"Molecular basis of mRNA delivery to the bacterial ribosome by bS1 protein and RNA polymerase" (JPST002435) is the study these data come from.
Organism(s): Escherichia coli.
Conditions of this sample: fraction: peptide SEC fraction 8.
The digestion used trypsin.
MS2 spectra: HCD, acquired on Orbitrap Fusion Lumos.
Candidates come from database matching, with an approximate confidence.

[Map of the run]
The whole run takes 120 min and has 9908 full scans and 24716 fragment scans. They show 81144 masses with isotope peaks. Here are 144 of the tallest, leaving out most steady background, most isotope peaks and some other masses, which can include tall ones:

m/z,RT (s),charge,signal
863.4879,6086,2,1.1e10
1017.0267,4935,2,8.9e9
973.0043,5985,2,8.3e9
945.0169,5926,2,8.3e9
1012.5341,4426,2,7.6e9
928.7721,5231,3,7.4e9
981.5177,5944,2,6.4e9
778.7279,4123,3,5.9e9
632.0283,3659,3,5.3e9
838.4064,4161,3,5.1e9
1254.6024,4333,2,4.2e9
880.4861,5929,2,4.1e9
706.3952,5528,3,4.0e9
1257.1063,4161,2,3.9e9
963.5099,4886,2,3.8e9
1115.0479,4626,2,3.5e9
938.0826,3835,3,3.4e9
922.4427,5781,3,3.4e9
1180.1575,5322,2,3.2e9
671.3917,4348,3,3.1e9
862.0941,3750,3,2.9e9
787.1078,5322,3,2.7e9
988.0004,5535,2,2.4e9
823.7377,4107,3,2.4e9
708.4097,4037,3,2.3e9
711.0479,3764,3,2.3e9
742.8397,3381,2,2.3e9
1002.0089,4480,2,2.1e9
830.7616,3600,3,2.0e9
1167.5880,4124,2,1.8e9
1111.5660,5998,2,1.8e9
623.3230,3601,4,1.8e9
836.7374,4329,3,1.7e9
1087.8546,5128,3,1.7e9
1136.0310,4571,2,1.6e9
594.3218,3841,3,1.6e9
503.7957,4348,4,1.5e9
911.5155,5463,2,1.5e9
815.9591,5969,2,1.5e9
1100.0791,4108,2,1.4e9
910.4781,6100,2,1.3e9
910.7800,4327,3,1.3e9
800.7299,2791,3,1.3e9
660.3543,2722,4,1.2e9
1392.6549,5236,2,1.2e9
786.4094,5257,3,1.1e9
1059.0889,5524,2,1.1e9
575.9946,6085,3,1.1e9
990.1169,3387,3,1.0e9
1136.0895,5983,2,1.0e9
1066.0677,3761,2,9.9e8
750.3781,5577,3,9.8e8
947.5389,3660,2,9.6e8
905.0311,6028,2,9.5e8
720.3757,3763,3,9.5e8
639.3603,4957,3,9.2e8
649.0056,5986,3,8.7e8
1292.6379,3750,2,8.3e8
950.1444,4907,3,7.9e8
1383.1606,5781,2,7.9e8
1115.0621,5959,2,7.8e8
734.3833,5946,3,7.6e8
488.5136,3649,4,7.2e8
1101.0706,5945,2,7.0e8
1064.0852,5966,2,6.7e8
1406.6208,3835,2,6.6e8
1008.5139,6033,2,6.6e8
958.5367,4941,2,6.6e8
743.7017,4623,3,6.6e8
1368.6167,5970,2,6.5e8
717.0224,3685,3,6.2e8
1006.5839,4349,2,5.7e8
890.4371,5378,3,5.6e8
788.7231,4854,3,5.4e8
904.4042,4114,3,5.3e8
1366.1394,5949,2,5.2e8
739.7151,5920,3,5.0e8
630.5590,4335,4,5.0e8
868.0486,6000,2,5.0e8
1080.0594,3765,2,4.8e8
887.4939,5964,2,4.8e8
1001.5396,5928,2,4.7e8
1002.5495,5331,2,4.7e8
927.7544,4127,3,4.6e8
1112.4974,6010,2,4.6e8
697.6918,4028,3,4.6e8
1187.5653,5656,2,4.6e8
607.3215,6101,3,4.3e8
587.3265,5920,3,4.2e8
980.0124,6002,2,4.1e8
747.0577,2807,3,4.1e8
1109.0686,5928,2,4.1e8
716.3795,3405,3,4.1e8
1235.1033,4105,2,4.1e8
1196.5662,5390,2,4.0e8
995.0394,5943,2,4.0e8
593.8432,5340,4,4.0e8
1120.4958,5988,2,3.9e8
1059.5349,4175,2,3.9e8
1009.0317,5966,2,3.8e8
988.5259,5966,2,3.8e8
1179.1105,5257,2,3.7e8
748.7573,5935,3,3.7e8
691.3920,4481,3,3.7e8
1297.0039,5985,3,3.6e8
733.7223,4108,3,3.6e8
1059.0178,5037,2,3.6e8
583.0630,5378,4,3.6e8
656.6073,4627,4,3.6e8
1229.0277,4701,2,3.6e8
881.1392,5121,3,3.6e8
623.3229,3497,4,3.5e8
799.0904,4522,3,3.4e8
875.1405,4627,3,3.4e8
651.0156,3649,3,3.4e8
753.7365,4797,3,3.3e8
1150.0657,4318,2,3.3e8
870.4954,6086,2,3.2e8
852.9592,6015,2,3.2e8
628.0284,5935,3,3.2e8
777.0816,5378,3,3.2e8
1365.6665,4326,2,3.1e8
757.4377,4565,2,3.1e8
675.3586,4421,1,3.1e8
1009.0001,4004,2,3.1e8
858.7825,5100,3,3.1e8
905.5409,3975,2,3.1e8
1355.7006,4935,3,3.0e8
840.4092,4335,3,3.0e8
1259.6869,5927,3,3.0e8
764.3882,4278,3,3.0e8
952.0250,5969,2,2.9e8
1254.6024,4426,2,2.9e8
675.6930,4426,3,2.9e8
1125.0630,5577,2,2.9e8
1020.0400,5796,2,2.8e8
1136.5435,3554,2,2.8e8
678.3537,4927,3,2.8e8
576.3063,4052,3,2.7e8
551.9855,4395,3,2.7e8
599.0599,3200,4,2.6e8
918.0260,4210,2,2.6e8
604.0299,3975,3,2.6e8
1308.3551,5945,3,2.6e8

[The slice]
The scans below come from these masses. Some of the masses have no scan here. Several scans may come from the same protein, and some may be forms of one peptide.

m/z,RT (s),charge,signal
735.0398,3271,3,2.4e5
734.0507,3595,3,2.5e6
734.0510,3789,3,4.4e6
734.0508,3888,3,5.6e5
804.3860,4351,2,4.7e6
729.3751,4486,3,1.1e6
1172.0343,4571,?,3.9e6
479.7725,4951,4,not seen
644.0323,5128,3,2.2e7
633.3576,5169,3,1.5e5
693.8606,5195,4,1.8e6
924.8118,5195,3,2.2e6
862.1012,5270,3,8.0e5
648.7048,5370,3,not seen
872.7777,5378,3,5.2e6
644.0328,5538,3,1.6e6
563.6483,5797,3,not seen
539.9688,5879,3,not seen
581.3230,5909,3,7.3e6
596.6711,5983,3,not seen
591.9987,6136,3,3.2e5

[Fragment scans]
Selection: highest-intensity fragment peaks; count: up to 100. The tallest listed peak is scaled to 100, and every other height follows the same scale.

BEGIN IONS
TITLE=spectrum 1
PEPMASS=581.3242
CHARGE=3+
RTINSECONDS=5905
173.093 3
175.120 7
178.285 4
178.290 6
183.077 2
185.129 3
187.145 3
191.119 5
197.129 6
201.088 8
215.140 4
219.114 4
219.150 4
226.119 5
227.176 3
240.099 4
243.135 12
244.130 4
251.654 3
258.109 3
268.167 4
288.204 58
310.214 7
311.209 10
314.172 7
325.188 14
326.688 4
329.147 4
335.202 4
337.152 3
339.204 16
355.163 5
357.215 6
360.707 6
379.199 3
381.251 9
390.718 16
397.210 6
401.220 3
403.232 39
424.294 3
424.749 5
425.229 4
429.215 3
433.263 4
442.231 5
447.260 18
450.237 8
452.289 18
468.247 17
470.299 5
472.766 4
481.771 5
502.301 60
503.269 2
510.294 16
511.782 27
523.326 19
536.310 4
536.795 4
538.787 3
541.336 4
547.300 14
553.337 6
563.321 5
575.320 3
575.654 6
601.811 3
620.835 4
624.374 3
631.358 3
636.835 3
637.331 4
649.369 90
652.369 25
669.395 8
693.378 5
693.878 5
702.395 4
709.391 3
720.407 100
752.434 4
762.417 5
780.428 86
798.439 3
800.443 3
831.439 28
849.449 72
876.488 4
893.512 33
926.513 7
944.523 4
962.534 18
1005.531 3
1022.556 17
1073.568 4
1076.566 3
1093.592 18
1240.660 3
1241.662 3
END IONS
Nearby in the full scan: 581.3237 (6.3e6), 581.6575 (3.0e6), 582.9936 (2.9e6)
Peptide call: AATILAE(-h2o)QLEAFVDLR - 0.90
Fragment annotation:
175.120	y1
288.204	y2
403.232	y3
502.301	y4
251.654	y4++
649.369	y5
325.188	y5++
720.407	y6
360.707	y6++
849.449	y7
425.229	y7++
962.534	y8
481.771	y8++
636.835	y11++
693.378	y12++
800.443	y14++
244.130	b3
357.215	b4
470.299	b5
541.336	b6
652.369	b7
780.428	b8
893.512	b9
1022.556	b10
1093.592	b11
1240.660	b12
631.358	y5-H2O
702.395	y6-H2O
831.439	y7-H2O
944.523	y8-H2O
472.766	y8-H2O++
1073.568	y9-NH3
536.795	y9-H2O++
226.119	b3-H2O
339.204	b4-H2O
452.289	b5-H2O
523.326	b6-H2O
762.417	b8-H2O
876.488	b9-NH3
1005.531	b10-NH3
1076.566	b11-NH3
624.374	a7
752.434	a8
575.320	precursor-H2O+++
173.093	int. AT
183.077	int. AE(-h2o)
185.129	int. LA
187.145	int. TI-CO
191.119	int. AF-CO
197.129	int. TI-H2O
201.088	int. EA
215.140	int. TI
219.114	int. AF
227.176	int. IL
240.099	int. E(-h2o)Q
243.135	int. LE
314.172	int. LEA
442.231	int. QLEA
575.654	precursor-H2O+++ isotope
637.331	y11++ isotope
693.878	y12++ isotope
1241.662	b12 isotope

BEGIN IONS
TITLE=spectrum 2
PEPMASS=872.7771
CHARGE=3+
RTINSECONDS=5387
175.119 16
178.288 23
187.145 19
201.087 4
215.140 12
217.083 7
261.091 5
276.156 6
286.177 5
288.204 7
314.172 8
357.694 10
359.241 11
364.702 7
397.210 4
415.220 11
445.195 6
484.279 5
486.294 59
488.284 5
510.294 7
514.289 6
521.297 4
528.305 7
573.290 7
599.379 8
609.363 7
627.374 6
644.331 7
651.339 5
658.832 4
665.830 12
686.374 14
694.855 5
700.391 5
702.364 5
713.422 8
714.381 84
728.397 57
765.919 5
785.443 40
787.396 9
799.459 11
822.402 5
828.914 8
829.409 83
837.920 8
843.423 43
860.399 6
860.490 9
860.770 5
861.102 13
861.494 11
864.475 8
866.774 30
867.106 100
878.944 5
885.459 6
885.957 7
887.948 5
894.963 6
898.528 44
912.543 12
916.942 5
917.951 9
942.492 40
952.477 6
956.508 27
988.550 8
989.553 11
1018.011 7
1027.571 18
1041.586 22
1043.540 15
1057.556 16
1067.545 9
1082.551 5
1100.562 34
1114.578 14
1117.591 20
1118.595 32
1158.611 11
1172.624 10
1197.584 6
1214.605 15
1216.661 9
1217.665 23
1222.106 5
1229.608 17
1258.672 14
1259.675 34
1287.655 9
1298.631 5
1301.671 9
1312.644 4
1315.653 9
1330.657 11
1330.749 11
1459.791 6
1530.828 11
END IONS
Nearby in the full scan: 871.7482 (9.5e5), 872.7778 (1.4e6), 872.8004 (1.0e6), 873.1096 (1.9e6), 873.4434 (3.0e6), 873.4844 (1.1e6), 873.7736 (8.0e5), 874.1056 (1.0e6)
Peptide call: TDLDKLVIEME(me)TNGTIDPEEAIR - 0.50 or TDLDKLVIE(me)METNGTIDPEEAIR - 0.40
The site of the modification is ambiguous.
Fragment annotation, assuming the first:
175.119	y1
288.204	y2
359.241	y3
488.284	y4
714.381	y6
357.694	y6++
829.409	y7
942.492	y8
1043.540	y9
1100.562	y10
1214.605	y11
1315.653	y12
217.083	b2
445.195	b4
573.290	b5
686.374	b6
785.443	b7
898.528	b8
1027.571	b9
514.289	b9++
1158.611	b10
1301.671	b11
651.339	b11++
787.396	b14++
837.920	b15++
1082.551	y10-H2O
1197.584	y11-NH3
1298.631	y12-NH3
828.914	b15-H2O++
885.459	b16-H2O++
885.957	b16-NH3++
866.774	precursor-H2O+++
867.106	precursor-NH3+++
187.145	int. TI-CO
201.087	int. EA
215.140	int. TI
261.091	int. EM
314.172	int. EAI

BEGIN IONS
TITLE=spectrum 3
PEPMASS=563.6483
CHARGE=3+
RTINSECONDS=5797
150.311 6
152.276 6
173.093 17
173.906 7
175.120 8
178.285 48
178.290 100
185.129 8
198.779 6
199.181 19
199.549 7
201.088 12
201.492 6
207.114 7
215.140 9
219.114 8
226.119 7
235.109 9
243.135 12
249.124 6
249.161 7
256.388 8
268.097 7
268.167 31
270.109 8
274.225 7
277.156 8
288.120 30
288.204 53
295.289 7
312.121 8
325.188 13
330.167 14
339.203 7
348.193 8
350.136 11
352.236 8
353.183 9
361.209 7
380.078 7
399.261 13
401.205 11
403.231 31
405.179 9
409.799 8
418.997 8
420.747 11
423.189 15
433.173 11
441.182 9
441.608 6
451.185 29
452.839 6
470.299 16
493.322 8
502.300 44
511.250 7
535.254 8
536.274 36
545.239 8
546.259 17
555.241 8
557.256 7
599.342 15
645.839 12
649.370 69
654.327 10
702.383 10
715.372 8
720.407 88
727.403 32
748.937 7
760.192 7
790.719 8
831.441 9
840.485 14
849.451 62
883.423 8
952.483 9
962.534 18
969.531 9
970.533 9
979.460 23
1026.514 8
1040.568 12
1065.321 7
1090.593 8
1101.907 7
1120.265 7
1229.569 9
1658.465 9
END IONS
Relative to scan 1, the neutral mass is about 53.03 Da lighter. Recurring here: scan 1's y2, y3, y4, y5, y5++, y6, y7 and y8. Shifted by that mass: scan 1's b7 to 599.342 (b6 here), b8 to 727.403 (b7 here), b9 to 840.485 (b8 here), b10 to 969.531 (b9 here), b11 to 1040.568 (b10 here).
Peptide call: ATILAEQLEAFVDLR - 0.99
Fragment annotation:
175.120	y1
288.204	y2
403.231	y3
502.300	y4
649.370	y5
325.188	y5++
720.407	y6
849.451	y7
962.534	y8
1090.593	y9
645.839	y11++
702.383	y12++
173.093	b2
399.261	b4
470.299	b5
599.342	b6
727.403	b7
840.485	b8
969.531	b9
1040.568	b10
831.441	y7-H2O
268.167	b3-H2O
185.129	int. LA
201.088	int. AE
215.140	int. TI
219.114	int. AF
243.135	int. LE
970.533	b9 isotope

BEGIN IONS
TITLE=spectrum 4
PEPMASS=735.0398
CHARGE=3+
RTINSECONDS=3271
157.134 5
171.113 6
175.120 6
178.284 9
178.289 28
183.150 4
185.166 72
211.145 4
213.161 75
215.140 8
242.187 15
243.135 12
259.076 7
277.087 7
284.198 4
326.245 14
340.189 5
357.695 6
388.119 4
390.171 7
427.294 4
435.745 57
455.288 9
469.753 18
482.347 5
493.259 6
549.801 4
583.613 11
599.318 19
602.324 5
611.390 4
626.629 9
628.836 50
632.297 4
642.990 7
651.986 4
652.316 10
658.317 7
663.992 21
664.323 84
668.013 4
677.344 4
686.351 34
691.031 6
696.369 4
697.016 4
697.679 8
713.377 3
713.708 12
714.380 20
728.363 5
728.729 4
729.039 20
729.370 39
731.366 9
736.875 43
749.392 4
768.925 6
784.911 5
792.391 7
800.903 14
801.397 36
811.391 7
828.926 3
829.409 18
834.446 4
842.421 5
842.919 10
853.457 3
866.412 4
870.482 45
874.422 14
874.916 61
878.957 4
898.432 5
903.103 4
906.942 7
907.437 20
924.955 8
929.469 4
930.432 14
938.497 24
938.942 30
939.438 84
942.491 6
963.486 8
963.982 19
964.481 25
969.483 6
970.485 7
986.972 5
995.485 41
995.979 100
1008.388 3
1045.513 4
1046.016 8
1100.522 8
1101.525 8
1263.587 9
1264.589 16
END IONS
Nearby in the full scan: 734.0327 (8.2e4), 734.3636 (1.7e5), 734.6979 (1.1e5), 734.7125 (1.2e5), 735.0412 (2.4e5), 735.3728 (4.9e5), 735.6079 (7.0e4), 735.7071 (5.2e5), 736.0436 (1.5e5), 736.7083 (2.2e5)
Peptide call: LVIEM(ox)ETN(deam)GTIDPEEAIRR - 0.99
Fragment annotation:
175.120	y1
870.482	y7
435.745	y7++
493.259	y8++
549.801	y9++
628.836	y11++
686.351	y12++
736.875	y13++
801.397	y14++
874.916	y15++
939.438	y16++
626.629	y16+++
995.979	y17++
664.323	y17+++
1045.513	y18++
213.161	b2
326.245	b3
455.288	b4
602.324	b5
731.366	b6
853.457	y7-NH3
677.344	y12-H2O++
728.363	y13-NH3++
792.391	y14-H2O++
842.919	y15-CH4SO++
907.437	y16-CH4SO++
930.432	y16-H2O++
963.982	y17-CH4SO++
986.972	y17-H2O++
185.166	a2
427.294	a4
713.708	precursor-CH4SO+++
729.039	precursor-H2O+++
729.370	precursor-NH3+++
215.140	int. TI
243.135	int. IE
259.076	int. EM(ox)-H2O
277.087	int. EM(ox)
390.171	int. IEM(ox)
696.369	int. PEEAIR
964.481	y17-CH4SO++ isotope
1046.016	y18++ isotope

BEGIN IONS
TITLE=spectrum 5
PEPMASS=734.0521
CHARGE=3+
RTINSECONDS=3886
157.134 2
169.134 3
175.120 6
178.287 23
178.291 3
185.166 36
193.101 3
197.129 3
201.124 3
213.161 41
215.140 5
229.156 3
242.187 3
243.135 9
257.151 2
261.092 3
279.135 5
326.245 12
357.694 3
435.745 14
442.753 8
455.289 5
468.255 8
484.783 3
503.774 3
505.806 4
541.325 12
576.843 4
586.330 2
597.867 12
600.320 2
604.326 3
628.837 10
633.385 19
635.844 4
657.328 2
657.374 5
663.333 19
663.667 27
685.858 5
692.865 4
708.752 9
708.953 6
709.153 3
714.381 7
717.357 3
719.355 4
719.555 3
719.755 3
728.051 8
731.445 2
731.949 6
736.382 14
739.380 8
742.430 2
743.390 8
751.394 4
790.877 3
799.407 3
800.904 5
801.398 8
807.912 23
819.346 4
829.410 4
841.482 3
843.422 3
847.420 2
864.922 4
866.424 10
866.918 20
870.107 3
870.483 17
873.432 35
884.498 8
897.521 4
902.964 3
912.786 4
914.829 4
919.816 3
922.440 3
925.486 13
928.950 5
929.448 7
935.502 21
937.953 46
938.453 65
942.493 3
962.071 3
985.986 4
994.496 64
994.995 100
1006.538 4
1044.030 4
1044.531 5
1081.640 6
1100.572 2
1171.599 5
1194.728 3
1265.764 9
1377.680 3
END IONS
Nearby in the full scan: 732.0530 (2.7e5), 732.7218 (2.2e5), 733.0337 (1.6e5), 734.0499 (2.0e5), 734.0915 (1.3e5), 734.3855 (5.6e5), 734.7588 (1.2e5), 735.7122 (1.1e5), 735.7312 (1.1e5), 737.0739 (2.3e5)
Compared with scan 4, the neutral mass is about 2.96 Da lighter. Shared peaks include that scan's b2, b3, b4, y1, y7, y7++ and y11++. Shifted by that mass, divided by the ion's charge: scan 4's y15++ to 873.432, y16++ to 937.953, y17++ to 994.496, y17+++ to 663.333, y18++ to 1044.030.
Peptide call: LVIEME(me)TNGTIDPEEAIRR - 0.80 or another sequence or form - 0.20
Fragment annotation:
175.120	y1
870.483	y7
435.745	y7++
600.320	y10++
628.837	y11++
685.858	y12++
736.382	y13++
807.912	y14++
873.432	y15++
937.953	y16++
994.496	y17++
663.333	y17+++
1044.030	y18++
213.161	b2
326.245	b3
455.289	b4
586.330	b5
864.922	y15-NH3++
928.950	y16-H2O++
929.448	y16-NH3++
985.986	y17-NH3++
185.166	a2
728.051	precursor-H2O+++
1100.572	precursor++
663.667	y17+++ isotope
938.453	y16++ isotope
994.995	y17++ isotope
1044.531	y18++ isotope

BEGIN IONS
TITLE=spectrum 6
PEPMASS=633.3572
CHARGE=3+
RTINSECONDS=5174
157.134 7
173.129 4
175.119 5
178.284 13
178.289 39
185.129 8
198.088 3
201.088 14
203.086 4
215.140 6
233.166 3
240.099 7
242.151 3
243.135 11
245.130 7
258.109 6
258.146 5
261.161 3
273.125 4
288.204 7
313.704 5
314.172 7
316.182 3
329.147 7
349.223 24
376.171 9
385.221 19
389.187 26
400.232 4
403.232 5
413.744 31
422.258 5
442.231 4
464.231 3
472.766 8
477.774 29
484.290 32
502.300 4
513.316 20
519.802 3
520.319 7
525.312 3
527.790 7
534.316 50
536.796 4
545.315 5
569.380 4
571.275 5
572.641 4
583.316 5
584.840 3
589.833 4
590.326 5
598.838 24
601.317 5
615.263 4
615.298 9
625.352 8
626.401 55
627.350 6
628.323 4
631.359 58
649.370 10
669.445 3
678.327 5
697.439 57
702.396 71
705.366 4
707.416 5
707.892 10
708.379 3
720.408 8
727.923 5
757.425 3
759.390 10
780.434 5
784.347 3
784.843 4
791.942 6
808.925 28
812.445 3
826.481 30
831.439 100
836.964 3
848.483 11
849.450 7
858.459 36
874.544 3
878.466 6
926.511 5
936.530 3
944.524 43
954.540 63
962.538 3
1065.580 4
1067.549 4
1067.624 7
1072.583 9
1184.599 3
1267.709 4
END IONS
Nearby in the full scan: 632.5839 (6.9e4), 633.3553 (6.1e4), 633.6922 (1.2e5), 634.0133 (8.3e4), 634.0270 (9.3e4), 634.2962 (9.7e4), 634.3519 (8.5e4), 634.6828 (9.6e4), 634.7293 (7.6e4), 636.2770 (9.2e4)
Compared with scan 1, the neutral mass is about 156.10 Da heavier. Recurring here: scan 1's y1 and y2. Moved by the same mass: scan 1's b3 to 400.232 (b4 here), b4 to 513.316 (b5 here), b5 to 626.401 (b6 here), b6 to 697.439 (b7 here).
Peptide call: RAATILAEQLEAFVD(-h2o)LR - 0.90
Fragment annotation:
175.119	y1
288.204	y2
385.221	y3
484.290	y4
631.359	y5
316.182	y5++
702.396	y6
831.439	y7
944.524	y8
472.766	y8++
1072.583	y9
536.796	y9++
601.317	y10++
400.232	b4
513.316	b5
626.401	b6
313.704	b6++
697.439	b7
349.223	b7++
826.481	b8
413.744	b8++
954.540	b9
477.774	b9++
1067.624	b10
534.316	b10++
598.838	b11++
1267.709	b12
707.892	b13++
757.425	b14++
926.511	y8-H2O
527.790	y9-H2O++
1184.599	y10-NH3
628.323	y11-NH3++
936.530	b9-H2O
525.312	b10-H2O++
589.833	b11-H2O++
590.326	b11-NH3++
625.352	b12-H2O++
669.445	a7
627.350	precursor-H2O+++
157.134	int. LA-CO
185.129	int. LA
201.088	int. AE
215.140	int. TI
240.099	int. EQ-H2O
242.151	int. QL
243.135	int. LE
258.109	int. EQ
314.172	int. LAE
329.147	int. AEQ
442.231	int. LAEQ

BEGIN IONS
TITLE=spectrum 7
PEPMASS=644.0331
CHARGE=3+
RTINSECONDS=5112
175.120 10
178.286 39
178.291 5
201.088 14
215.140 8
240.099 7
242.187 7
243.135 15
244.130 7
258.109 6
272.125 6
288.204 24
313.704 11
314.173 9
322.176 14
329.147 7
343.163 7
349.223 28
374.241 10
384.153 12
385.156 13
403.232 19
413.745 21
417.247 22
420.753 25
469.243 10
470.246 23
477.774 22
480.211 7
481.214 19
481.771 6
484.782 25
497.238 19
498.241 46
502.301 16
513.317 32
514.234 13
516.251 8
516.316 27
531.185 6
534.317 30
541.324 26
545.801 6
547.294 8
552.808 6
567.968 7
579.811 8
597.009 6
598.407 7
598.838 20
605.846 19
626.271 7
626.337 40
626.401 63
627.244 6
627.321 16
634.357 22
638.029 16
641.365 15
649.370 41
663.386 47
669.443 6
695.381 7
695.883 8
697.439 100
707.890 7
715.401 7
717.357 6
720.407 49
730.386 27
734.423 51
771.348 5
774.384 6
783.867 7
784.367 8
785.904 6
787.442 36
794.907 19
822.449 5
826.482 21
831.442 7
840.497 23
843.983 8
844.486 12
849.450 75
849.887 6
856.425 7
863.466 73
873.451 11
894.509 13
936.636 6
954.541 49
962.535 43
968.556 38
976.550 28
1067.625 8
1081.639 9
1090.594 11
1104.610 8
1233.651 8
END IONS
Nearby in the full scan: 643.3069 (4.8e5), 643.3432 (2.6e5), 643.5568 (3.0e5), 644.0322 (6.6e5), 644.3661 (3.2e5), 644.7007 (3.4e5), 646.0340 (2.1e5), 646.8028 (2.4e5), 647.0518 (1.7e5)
Relative to scan 6, the neutral mass is about 32.03 Da heavier. The peaks in common include that scan's b5, b6, b6++, b7, b7++, y1 and y2.
Peptide call: RAATILAE(me)QLEAFVDLR - 0.85 or another sequence or form - 0.15
Fragment annotation:
175.120	y1
288.204	y2
403.232	y3
502.301	y4
649.370	y5
720.407	y6
849.450	y7
962.535	y8
481.771	y8++
1090.594	y9
545.801	y9++
1233.651	y10
513.317	b5
626.401	b6
313.704	b6++
697.439	b7
349.223	b7++
840.497	b8
420.753	b8++
968.556	b9
484.782	b9++
1081.639	b10
541.324	b10++
605.846	b11++
641.365	b12++
831.442	y7-H2O
598.407	a6
669.443	a7
638.029	precursor-H2O+++
201.088	int. EA
215.140	int. TI
243.135	int. LE
244.130	int. AAT
272.125	int. E(me)Q
314.173	int. LEA
343.163	int. AE(me)Q

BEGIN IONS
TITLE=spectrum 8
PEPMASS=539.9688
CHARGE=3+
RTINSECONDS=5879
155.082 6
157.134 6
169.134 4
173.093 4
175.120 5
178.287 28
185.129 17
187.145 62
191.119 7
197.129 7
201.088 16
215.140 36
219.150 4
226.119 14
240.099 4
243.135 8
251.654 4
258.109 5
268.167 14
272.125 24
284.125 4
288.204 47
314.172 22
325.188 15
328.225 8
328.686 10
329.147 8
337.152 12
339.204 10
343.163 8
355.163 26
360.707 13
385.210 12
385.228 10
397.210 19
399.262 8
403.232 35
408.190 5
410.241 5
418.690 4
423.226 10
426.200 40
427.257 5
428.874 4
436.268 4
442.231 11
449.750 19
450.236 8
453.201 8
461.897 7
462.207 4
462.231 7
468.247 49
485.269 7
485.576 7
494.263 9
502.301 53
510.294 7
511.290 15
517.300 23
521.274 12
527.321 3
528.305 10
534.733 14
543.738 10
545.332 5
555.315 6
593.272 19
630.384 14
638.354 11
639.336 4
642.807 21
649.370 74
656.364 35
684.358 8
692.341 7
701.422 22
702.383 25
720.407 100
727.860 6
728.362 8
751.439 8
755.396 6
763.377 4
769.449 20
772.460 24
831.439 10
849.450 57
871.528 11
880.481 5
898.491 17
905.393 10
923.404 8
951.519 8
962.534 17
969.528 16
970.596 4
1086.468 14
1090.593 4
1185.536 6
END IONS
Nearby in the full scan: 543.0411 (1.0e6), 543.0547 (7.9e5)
Against scan 3, this peptide measures about 71.04 Da lighter. Recurring here: scan 3's y4, y5, y5++, y6, y7, y8, y9 and y12++. Shifted by that mass: scan 3's b4 to 328.225 (b3 here), b5 to 399.262 (b4 here), b6 to 528.305 (b5 here), b7 to 656.364 (b6 here), b8 to 769.449 (b7 here).
Peptide call: TILAEQLEAFVDLR - 0.99
Fragment annotation:
175.120	y1
288.204	y2
403.232	y3
502.301	y4
251.654	y4++
649.370	y5
325.188	y5++
720.407	y6
360.707	y6++
849.450	y7
962.534	y8
1090.593	y9
702.383	y12++
215.140	b2
328.225	b3
399.262	b4
528.305	b5
656.364	b6
769.449	b7
898.491	b8
969.528	b9
485.269	y4-NH3
831.439	y7-H2O
197.129	b2-H2O
510.294	b5-H2O
638.354	b6-H2O
639.336	b6-NH3
751.439	b7-H2O
880.481	b8-H2O
951.519	b9-H2O
187.145	a2
157.134	int. LA-CO
173.093	int. AE-CO
185.129	int. LA
201.088	int. AE
240.099	int. EQ-H2O
243.135	int. LE
258.109	int. EQ
314.172	int. LAE
329.147	int. AEQ
427.257	int. ILAE
442.231	int. LAEQ

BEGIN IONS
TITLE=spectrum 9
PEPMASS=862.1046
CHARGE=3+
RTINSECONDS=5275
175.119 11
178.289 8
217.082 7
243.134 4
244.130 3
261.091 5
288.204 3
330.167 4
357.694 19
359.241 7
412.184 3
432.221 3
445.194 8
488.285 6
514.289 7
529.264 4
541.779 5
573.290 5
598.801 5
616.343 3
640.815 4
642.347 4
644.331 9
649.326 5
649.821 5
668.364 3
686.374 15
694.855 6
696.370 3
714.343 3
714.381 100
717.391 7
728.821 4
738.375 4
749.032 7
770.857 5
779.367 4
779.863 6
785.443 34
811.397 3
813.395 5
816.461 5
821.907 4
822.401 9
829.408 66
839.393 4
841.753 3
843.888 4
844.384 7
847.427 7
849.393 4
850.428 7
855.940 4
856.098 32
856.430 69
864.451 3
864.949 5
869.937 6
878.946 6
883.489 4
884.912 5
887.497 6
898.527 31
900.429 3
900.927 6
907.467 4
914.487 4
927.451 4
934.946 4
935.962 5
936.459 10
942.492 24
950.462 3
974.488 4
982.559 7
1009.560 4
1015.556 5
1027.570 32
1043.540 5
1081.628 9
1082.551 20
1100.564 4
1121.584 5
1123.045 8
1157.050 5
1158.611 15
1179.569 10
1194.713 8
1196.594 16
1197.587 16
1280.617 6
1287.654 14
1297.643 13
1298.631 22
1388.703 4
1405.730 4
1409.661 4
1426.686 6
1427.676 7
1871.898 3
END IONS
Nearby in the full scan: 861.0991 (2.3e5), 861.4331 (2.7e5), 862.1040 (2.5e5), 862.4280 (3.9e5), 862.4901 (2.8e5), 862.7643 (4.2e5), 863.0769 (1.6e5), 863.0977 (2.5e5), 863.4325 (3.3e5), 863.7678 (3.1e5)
Peptide call: no confident match

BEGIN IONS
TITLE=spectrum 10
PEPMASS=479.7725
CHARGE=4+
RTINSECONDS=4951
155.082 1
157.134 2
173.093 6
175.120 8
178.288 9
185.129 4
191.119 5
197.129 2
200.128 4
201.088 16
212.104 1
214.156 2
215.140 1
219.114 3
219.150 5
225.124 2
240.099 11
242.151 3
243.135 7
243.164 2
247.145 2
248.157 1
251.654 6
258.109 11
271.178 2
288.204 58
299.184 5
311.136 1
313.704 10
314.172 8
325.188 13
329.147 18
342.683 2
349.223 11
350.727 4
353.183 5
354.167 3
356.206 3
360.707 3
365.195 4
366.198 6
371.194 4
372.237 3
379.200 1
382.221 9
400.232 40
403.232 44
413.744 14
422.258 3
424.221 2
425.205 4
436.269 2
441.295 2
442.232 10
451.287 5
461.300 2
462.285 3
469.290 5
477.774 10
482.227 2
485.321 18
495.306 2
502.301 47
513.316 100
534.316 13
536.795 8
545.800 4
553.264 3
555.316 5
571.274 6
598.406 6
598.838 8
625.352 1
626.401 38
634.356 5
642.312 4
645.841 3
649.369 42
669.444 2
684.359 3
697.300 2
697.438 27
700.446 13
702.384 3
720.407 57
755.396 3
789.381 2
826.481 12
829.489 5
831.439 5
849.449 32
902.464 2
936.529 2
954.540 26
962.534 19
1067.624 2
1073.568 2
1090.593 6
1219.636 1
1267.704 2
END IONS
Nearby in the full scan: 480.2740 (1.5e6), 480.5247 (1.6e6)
Compared with scan 7, the neutral mass is about 14.02 Da lighter. The peaks in common include that scan's y3, y4, y5, y6, y7, y8, y9 and y9++. Shifted by that mass, divided by the ion's charge: scan 7's b8 to 826.481, b8++ to 413.744, b9 to 954.540, b9++ to 477.774, b10 to 1067.624.
Peptide call: RAATILAEQLEAFVDLR - 0.99
Fragment annotation:
175.120	y1
288.204	y2
403.232	y3
502.301	y4
251.654	y4++
649.369	y5
325.188	y5++
720.407	y6
360.707	y6++
849.449	y7
962.534	y8
1090.593	y9
545.800	y9++
1219.636	y10
645.841	y11++
702.384	y12++
299.184	b3
400.232	b4
513.316	b5
626.401	b6
313.704	b6++
697.438	b7
349.223	b7++
826.481	b8
413.744	b8++
954.540	b9
477.774	b9++
1067.624	b10
534.316	b10++
598.838	b11++
1267.704	b12
634.356	b12++
271.178	y2-NH3
831.439	y7-H2O
1073.568	y9-NH3
536.795	y9-H2O++
382.221	b4-H2O
495.306	b5-H2O
248.157	b5-H2O++
936.529	b9-H2O
625.352	b12-H2O++
372.237	a4
485.321	a5
598.406	a6
669.444	a7
155.082	int. AT-H2O
157.134	int. LA-CO
173.093	int. AT
185.129	int. LA
191.119	int. AF-CO
197.129	int. TI-H2O
201.088	int. AE
214.156	int. QL-CO
215.140	int. TI
219.114	int. AF
219.150	int. FV-CO
225.124	int. LE-H2O
240.099	int. EQ-H2O
242.151	int. QL
243.135	int. LE
247.145	int. FV
258.109	int. EQ
311.136	int. AEQ-H2O
314.172	int. LAE
329.147	int. AEQ
353.183	int. EQL-H2O
371.194	int. EQL
442.232	int. LAEQ

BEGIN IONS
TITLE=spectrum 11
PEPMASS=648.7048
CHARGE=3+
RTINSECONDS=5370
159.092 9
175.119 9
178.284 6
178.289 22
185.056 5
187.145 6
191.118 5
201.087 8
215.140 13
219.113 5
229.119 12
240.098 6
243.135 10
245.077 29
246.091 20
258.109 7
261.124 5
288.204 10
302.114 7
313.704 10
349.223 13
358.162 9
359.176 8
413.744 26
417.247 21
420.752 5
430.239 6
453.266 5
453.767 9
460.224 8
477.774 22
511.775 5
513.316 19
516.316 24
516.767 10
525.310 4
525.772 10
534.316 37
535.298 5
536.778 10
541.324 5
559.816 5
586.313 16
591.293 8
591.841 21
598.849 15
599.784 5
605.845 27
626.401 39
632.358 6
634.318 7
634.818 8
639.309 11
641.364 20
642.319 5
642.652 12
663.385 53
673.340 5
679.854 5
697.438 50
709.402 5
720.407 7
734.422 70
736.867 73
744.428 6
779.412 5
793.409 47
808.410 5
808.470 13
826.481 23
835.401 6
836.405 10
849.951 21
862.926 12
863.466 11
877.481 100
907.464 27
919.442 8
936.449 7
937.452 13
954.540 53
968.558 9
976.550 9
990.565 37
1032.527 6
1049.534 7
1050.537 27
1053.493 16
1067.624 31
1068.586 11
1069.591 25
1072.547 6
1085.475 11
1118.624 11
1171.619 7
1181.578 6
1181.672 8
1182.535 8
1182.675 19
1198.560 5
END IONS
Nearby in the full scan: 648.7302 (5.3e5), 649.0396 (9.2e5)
Peptide call: unidentified

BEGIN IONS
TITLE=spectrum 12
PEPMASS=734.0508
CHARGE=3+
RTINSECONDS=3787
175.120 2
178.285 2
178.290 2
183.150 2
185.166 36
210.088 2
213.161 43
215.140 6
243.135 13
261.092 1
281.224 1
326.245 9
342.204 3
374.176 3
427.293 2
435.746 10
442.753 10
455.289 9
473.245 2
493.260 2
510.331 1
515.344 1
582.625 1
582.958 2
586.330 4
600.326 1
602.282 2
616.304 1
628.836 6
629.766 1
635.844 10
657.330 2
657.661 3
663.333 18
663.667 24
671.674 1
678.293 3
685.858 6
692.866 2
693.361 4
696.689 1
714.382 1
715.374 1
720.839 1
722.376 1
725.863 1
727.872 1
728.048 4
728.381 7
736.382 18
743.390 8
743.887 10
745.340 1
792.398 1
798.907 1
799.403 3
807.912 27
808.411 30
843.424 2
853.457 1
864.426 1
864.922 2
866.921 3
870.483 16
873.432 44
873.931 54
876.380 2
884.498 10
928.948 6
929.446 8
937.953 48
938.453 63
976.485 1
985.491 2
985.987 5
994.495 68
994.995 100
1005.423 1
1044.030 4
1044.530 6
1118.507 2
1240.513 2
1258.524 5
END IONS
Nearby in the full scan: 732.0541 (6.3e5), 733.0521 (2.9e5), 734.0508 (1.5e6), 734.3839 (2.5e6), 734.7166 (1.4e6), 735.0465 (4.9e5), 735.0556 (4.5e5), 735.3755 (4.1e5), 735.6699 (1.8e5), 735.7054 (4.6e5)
Against scan 4, the neutral mass is about 2.97 Da lighter. Recurring here: scan 4's b2, b3, b4, y1, y7, y7++, y8++ and y11++. Shifted by that mass, divided by the ion's charge: scan 4's y15++ to 873.432, y16++ to 937.953, y17++ to 994.495, y17+++ to 663.333, y18++ to 1044.030.
Peptide call: LVIEME(me)TNGTIDPEEAIRR - 0.80 or another sequence or form - 0.20
Fragment annotation:
175.120	y1
515.344	y4
870.483	y7
435.746	y7++
493.260	y8++
600.326	y10++
628.836	y11++
685.858	y12++
736.382	y13++
807.912	y14++
873.432	y15++
937.953	y16++
994.495	y17++
663.333	y17+++
1044.030	y18++
213.161	b2
326.245	b3
455.289	b4
586.330	b5
853.457	y7-NH3
727.872	y13-NH3++
798.907	y14-H2O++
799.403	y14-NH3++
864.426	y15-H2O++
864.922	y15-NH3++
928.948	y16-H2O++
929.446	y16-NH3++
985.987	y17-NH3++
185.166	a2
427.293	a4
728.048	precursor-H2O+++
728.381	precursor-NH3+++
215.140	int. TI
243.135	int. IE
261.092	int. EM
342.204	int. VIE
374.176	int. IEM
473.245	int. VIEM
663.667	y17+++ isotope
808.411	y14++ isotope
873.931	y15++ isotope
938.453	y16++ isotope
994.995	y17++ isotope
1044.530	y18++ isotope

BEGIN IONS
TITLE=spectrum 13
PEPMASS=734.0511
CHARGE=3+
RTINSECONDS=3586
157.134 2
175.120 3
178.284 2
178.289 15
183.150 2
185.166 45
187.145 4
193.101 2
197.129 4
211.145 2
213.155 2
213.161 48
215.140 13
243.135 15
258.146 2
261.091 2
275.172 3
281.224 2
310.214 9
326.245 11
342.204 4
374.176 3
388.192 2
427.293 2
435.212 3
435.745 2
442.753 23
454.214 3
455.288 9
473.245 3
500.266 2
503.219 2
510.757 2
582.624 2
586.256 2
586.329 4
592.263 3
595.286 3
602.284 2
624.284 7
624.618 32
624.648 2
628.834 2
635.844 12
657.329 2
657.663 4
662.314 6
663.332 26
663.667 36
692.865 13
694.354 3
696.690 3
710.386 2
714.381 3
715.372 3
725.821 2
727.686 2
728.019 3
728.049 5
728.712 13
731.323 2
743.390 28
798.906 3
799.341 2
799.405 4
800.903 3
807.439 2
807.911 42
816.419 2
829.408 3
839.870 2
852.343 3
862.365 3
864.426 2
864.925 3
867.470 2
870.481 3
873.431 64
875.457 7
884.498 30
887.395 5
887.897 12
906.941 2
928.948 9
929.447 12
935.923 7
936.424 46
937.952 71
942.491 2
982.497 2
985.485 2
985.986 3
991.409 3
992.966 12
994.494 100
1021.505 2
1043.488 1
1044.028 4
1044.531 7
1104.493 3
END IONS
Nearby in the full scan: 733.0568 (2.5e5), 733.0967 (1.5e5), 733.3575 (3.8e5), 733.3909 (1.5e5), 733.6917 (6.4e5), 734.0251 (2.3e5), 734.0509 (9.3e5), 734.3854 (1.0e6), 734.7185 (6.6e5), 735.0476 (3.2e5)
Peptide call: LVIEMETNGTIDPE(me)EAIRR - 0.35 or LVIEMETNGTIDPEE(me)AIRR - 0.35 or LVIEMETNGTIDPEEAIR(me)R - 0.15 or another sequence or form - 0.15
The site of the modification is ambiguous.
Fragment annotation, assuming the first:
175.120	y1
884.498	y7
442.753	y7++
500.266	y8++
635.844	y11++
692.865	y12++
743.390	y13++
807.911	y14++
873.431	y15++
937.952	y16++
994.494	y17++
663.332	y17+++
1044.028	y18++
213.161	b2
326.245	b3
455.288	b4
586.329	b5
715.372	b6
816.419	b7
867.470	y7-NH3
982.497	y8-NH3
798.906	y14-H2O++
799.405	y14-NH3++
864.426	y15-H2O++
864.925	y15-NH3++
928.948	y16-H2O++
929.447	y16-NH3++
985.485	y17-H2O++
985.986	y17-NH3++
185.166	a2
427.293	a4
728.049	precursor-H2O+++
187.145	int. TI-CO
197.129	int. TI-H2O
215.140	int. TI
243.135	int. IE
261.091	int. EM
342.204	int. VIE
374.176	int. IEM
473.245	int. VIEM
503.219	int. IEME
710.386	int. PE(me)EAIR
663.667	y17+++ isotope
1044.531	y18++ isotope

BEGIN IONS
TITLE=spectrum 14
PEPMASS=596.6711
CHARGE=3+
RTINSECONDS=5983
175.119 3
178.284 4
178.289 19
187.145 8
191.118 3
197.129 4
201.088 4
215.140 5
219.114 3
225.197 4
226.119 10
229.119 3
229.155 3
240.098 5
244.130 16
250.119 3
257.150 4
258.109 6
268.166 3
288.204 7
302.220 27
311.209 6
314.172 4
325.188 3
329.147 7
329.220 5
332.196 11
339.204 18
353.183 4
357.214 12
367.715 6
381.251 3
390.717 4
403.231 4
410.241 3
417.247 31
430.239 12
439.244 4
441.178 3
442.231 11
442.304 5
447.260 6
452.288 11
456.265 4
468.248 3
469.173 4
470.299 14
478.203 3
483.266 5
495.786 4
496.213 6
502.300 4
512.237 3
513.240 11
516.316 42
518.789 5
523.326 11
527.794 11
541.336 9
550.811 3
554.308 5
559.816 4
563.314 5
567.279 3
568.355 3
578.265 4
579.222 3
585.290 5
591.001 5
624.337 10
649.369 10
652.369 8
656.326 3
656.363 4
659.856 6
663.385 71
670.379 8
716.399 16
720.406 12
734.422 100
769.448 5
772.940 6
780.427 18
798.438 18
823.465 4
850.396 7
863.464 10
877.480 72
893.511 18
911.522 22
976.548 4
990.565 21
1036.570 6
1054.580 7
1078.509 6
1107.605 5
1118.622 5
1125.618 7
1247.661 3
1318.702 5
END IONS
Compared with scan 1, this peptide measures about 46.04 Da heavier. Recurring here: scan 1's b3, b4, b5, b6, y1 and y2. Moved by the same mass, divided by the ion's charge: scan 1's y11++ to 659.856, y12++ to 716.399, y14++ to 823.465.
Peptide call: AATILAEQLE(me)AFVD(me)LR - 0.80 or AATILAEQLE(me)AFVDLR(me) - 0.05
The site of the modification is ambiguous.
Fragment annotation, assuming the first:
175.119	y1
288.204	y2
417.247	y3
516.316	y4
663.385	y5
332.196	y5++
734.422	y6
367.715	y6++
877.480	y7
439.244	y7++
990.565	y8
495.786	y8++
1118.622	y9
559.816	y9++
1247.661	y10
624.337	y10++
1318.702	y11
659.856	y11++
716.399	y12++
772.940	y13++
823.465	y14++
244.130	b3
357.214	b4
470.299	b5
541.336	b6
670.379	b7
798.438	b8
911.522	b9
1054.580	b10
1125.618	b11
430.239	y7-H2O++
550.811	y9-H2O++
226.119	b3-H2O
339.204	b4-H2O
452.288	b5-H2O
523.326	b6-H2O
652.369	b7-H2O
780.427	b8-H2O
893.511	b9-H2O
1036.570	b10-H2O
1107.605	b11-H2O
329.220	a4
442.304	a5
187.145	int. TI-CO
191.118	int. AF-CO
197.129	int. TI-H2O
201.088	int. AE
215.140	int. TI
219.114	int. AF
229.119	int. VD(me)
229.155	int. LE(me)-CO
240.098	int. EQ-H2O
257.150	int. LE(me)
258.109	int. EQ
314.172	int. LAE
329.147	int. AEQ
442.231	int. LAEQ

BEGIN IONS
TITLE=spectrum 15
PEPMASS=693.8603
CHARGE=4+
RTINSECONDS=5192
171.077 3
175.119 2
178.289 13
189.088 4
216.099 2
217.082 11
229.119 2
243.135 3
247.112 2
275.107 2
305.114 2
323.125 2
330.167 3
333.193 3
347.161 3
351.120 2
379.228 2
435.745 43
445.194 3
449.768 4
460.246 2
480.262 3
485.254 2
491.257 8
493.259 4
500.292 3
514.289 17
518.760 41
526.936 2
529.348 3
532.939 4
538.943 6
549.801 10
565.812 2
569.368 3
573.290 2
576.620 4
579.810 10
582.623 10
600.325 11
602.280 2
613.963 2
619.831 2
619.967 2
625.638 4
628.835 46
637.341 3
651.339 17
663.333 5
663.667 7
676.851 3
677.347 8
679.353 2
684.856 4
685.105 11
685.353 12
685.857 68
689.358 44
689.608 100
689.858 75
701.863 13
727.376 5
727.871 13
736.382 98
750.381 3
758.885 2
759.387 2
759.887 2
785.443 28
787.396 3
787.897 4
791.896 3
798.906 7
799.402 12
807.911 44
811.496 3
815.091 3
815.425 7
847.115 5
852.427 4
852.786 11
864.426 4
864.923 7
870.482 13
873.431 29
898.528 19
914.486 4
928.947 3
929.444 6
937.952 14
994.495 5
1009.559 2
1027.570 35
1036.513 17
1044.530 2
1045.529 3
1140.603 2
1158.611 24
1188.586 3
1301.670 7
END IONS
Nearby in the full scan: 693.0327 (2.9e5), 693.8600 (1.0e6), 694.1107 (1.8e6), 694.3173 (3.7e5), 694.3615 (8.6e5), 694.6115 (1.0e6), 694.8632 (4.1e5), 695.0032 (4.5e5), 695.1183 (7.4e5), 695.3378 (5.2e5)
Relative to scan 4, the neutral mass is about 569.31 Da heavier. Recurring here: scan 4's y1, y7, y7++, y8++, y9++ and y11++.
Peptide call: TDLDKLVIEME(me)TNGTIDPEEAIRR - 0.90
Fragment annotation:
175.119	y1
870.482	y7
435.745	y7++
493.259	y8++
549.801	y9++
600.325	y10++
628.835	y11++
685.857	y12++
736.382	y13++
491.257	y13+++
807.911	y14++
538.943	y14+++
873.431	y15++
582.623	y15+++
937.952	y16++
625.638	y16+++
994.495	y17++
663.333	y17+++
815.091	y21+++
852.786	y22+++
217.082	b2
330.167	b3
445.194	b4
573.290	b5
785.443	b7
898.528	b8
449.768	b8++
1027.570	b9
514.289	b9++
1158.611	b10
579.810	b10++
1301.670	b11
651.339	b11++
701.863	b12++
758.885	b13++
787.396	b14++
619.831	y11-H2O++
676.851	y12-H2O++
677.347	y12-NH3++
727.376	y13-H2O++
727.871	y13-NH3++
798.906	y14-H2O++
799.402	y14-NH3++
864.426	y15-H2O++
864.923	y15-NH3++
928.947	y16-H2O++
929.444	y16-NH3++
1009.559	b9-H2O
1140.603	b10-H2O
189.088	a2
689.358	precursor-H2O++++
689.608	precursor-NH3++++
216.099	int. TN
229.119	int. DL
243.135	int. IE
247.112	int. ME(me)-CO
275.107	int. ME(me)
663.667	y17+++ isotope
689.858	precursor-NH3++++ isotope
759.387	b13++ isotope
759.887	b13++ 2nd isotope
787.897	b14++ isotope
815.425	y21+++ isotope

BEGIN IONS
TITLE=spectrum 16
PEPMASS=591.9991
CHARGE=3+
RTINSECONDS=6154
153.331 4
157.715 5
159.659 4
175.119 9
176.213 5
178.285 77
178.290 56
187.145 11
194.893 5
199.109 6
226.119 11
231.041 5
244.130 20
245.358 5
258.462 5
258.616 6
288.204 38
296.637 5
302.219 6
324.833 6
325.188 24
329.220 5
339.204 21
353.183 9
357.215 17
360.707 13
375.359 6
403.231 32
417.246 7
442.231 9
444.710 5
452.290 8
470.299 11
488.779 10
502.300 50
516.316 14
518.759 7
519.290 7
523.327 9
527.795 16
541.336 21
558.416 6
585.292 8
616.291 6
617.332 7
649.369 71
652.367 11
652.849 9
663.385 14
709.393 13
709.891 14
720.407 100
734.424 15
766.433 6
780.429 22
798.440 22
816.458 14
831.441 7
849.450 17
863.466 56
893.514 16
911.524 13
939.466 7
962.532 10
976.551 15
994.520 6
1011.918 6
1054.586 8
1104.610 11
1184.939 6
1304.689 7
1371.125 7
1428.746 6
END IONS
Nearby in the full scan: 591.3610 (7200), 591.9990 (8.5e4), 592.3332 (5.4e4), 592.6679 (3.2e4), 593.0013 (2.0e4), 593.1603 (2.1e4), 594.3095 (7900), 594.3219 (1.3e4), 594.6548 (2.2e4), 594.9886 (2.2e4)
Relative to scan 7, this peptide measures about 156.10 Da lighter. The peaks in common include scan 7's y1, y2, y3, y4, y5 and y6. Shifted by that mass: that scan's b5 to 357.215 (b4 here), b6 to 470.299 (b5 here), b7 to 541.336 (b6 here).
Peptide call: AATILAEQLE(me)AFVDLR - 0.90
Fragment annotation:
175.119	y1
288.204	y2
403.231	y3
502.300	y4
649.369	y5
325.188	y5++
720.407	y6
360.707	y6++
863.466	y7
976.551	y8
488.779	y8++
1104.610	y9
617.332	y10++
1304.689	y11
652.849	y11++
709.393	y12++
816.458	y14++
244.130	b3
357.215	b4
470.299	b5
541.336	b6
798.440	b8
911.524	b9
1054.586	b10
226.119	b3-H2O
339.204	b4-H2O
452.290	b5-H2O
523.327	b6-H2O
652.367	b7-H2O
780.429	b8-H2O
893.514	b9-H2O
329.220	a4
442.231	int. LAEQ
709.891	y12++ isotope

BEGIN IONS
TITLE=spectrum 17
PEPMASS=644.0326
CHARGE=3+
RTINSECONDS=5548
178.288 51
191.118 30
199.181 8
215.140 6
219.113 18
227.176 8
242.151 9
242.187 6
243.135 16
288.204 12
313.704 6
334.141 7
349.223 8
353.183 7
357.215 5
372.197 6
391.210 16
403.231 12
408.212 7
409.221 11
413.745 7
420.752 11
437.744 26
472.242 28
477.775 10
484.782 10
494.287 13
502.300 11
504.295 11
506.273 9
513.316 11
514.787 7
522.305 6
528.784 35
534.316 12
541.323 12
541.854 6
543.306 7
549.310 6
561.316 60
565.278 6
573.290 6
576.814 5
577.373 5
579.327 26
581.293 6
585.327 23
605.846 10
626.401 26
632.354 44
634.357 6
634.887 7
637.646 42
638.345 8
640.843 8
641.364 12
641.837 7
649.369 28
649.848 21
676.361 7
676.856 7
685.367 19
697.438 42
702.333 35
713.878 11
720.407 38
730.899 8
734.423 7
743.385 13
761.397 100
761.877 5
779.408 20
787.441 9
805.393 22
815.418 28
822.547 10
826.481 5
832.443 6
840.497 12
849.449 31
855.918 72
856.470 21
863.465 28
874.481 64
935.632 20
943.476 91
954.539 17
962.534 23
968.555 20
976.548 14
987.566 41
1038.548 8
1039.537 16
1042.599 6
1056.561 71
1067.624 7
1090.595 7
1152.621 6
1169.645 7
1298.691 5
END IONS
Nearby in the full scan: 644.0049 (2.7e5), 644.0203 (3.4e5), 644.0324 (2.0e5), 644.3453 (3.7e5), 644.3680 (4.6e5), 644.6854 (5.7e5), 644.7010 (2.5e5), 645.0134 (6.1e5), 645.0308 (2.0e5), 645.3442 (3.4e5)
The same precursor as scan 7, but 7 min later. Shared peaks include that scan's y2, y3, y4, y5, y6, y7, y8 and y9.
Peptide call: RAATILAE(me)QLEAFVDLR - 0.50 or RAATILAEQLE(me)AFVDLR - 0.35
The site of the modification is ambiguous.
Fragment annotation, assuming the first:
288.204	y2
403.231	y3
502.300	y4
649.369	y5
720.407	y6
849.449	y7
962.534	y8
1090.595	y9
513.316	b5
626.401	b6
313.704	b6++
697.438	b7
349.223	b7++
840.497	b8
420.752	b8++
968.555	b9
484.782	b9++
541.323	b10++
605.846	b11++
641.364	b12++
632.354	b12-H2O++
357.215	int. AATI

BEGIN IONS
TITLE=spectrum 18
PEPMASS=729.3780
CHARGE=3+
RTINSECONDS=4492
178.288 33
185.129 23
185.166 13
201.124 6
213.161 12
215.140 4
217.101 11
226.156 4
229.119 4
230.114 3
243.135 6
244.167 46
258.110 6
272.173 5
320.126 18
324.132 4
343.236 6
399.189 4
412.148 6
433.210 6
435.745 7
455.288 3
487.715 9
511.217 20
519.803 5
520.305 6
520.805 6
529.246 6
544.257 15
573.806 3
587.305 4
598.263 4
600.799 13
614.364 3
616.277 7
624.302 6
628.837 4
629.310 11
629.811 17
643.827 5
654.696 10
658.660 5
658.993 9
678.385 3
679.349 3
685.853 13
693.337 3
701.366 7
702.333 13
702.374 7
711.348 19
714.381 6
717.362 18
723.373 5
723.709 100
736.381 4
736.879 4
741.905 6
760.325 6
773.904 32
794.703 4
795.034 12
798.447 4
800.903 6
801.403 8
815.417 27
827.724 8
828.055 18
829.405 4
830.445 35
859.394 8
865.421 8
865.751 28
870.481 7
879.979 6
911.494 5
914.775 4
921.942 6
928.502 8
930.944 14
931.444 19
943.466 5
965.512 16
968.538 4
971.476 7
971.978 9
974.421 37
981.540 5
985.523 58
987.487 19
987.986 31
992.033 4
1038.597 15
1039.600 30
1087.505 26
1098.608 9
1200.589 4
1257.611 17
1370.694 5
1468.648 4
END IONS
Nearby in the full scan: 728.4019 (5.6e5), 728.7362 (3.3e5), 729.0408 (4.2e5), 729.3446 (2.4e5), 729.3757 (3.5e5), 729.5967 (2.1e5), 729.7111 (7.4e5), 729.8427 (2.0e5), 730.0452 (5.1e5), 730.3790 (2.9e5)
Against scan 4, the neutral mass is about 16.99 Da lighter. The peaks in common include scan 4's b2, b4, y7, y7++ and y11++. Moved by the same mass, divided by the ion's charge: scan 4's y16++ to 930.944, y17+++ to 658.660.
Peptide call: LVIEMETNGTIDPEEAIRR - 0.99
Fragment annotation:
870.481	y7
435.745	y7++
628.837	y11++
685.853	y12++
736.381	y13++
800.903	y14++
930.944	y16++
658.660	y17+++
213.161	b2
455.288	b4
987.487	b9
921.942	y16-H2O++
185.166	a2
723.373	precursor-H2O+++
723.709	precursor-NH3+++
658.993	y17+++ isotope
736.879	y13++ isotope
801.403	y14++ isotope
931.444	y16++ isotope
Apparently also in the isolation window: RSEESNGVDLLGIIDEDVPK (3+, m/z 729.04): y2 244.167, y3 343.236, y5 587.305, y6 702.333, b7 760.325, y7 815.417, b8 859.394, y8 928.502, b9 974.421, y9 985.523, b10 1087.505, y10 1098.608, b11 1200.589, b12 1257.611, b13 1370.694

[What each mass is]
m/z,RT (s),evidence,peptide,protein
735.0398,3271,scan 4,LVIEM(ox)ETN(deam)GTIDPEEAIRR,rpoA
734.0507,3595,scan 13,LVIEMETNGTIDPE(me)EAIRR (site uncertain),rpoA
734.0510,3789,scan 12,LVIEME(me)TNGTIDPEEAIRR (uncertain),"rpoA, if the peptide is right"
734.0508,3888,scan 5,LVIEME(me)TNGTIDPEEAIRR (uncertain),"rpoA, if the peptide is right"
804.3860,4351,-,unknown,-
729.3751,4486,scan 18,LVIEMETNGTIDPEEAIRR,rpoA
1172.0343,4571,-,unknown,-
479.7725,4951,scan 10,RAATILAEQLEAFVDLR,rpoA
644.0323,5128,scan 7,RAATILAE(me)QLEAFVDLR,rpoA
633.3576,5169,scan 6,RAATILAEQLEAFVD(-h2o)LR,rpoA
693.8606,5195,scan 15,TDLDKLVIEME(me)TNGTIDPEEAIRR,rpoA
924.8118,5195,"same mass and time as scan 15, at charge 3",TDLDKLVIEME(me)TNGTIDPEEAIRR,rpoA
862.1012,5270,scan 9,unknown,-
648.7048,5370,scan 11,unknown,-
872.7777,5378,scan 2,TDLDKLVIEME(me)TNGTIDPEEAIR (site uncertain),rpoA
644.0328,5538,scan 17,RAATILAE(me)QLEAFVDLR (site uncertain),rpoA
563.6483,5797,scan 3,ATILAEQLEAFVDLR,rpoA
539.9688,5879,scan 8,TILAEQLEAFVDLR,rpoA
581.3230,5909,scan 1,AATILAE(-h2o)QLEAFVDLR,rpoA
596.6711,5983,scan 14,AATILAEQLE(me)AFVD(me)LR (site uncertain),rpoA
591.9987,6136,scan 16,AATILAEQLE(me)AFVDLR,rpoA

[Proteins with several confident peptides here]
- Scans 1, 2, 3, 4, 6, 7, 8, 10, 13, 14, 15, 16, 17 and 18: 7 peptides of DNA-directed RNA polymerase subunit alpha (rpoA, P0A7Z6). These scans cover residues 196-235 of its 329 residues. Scans 5 and 12 may belong here too.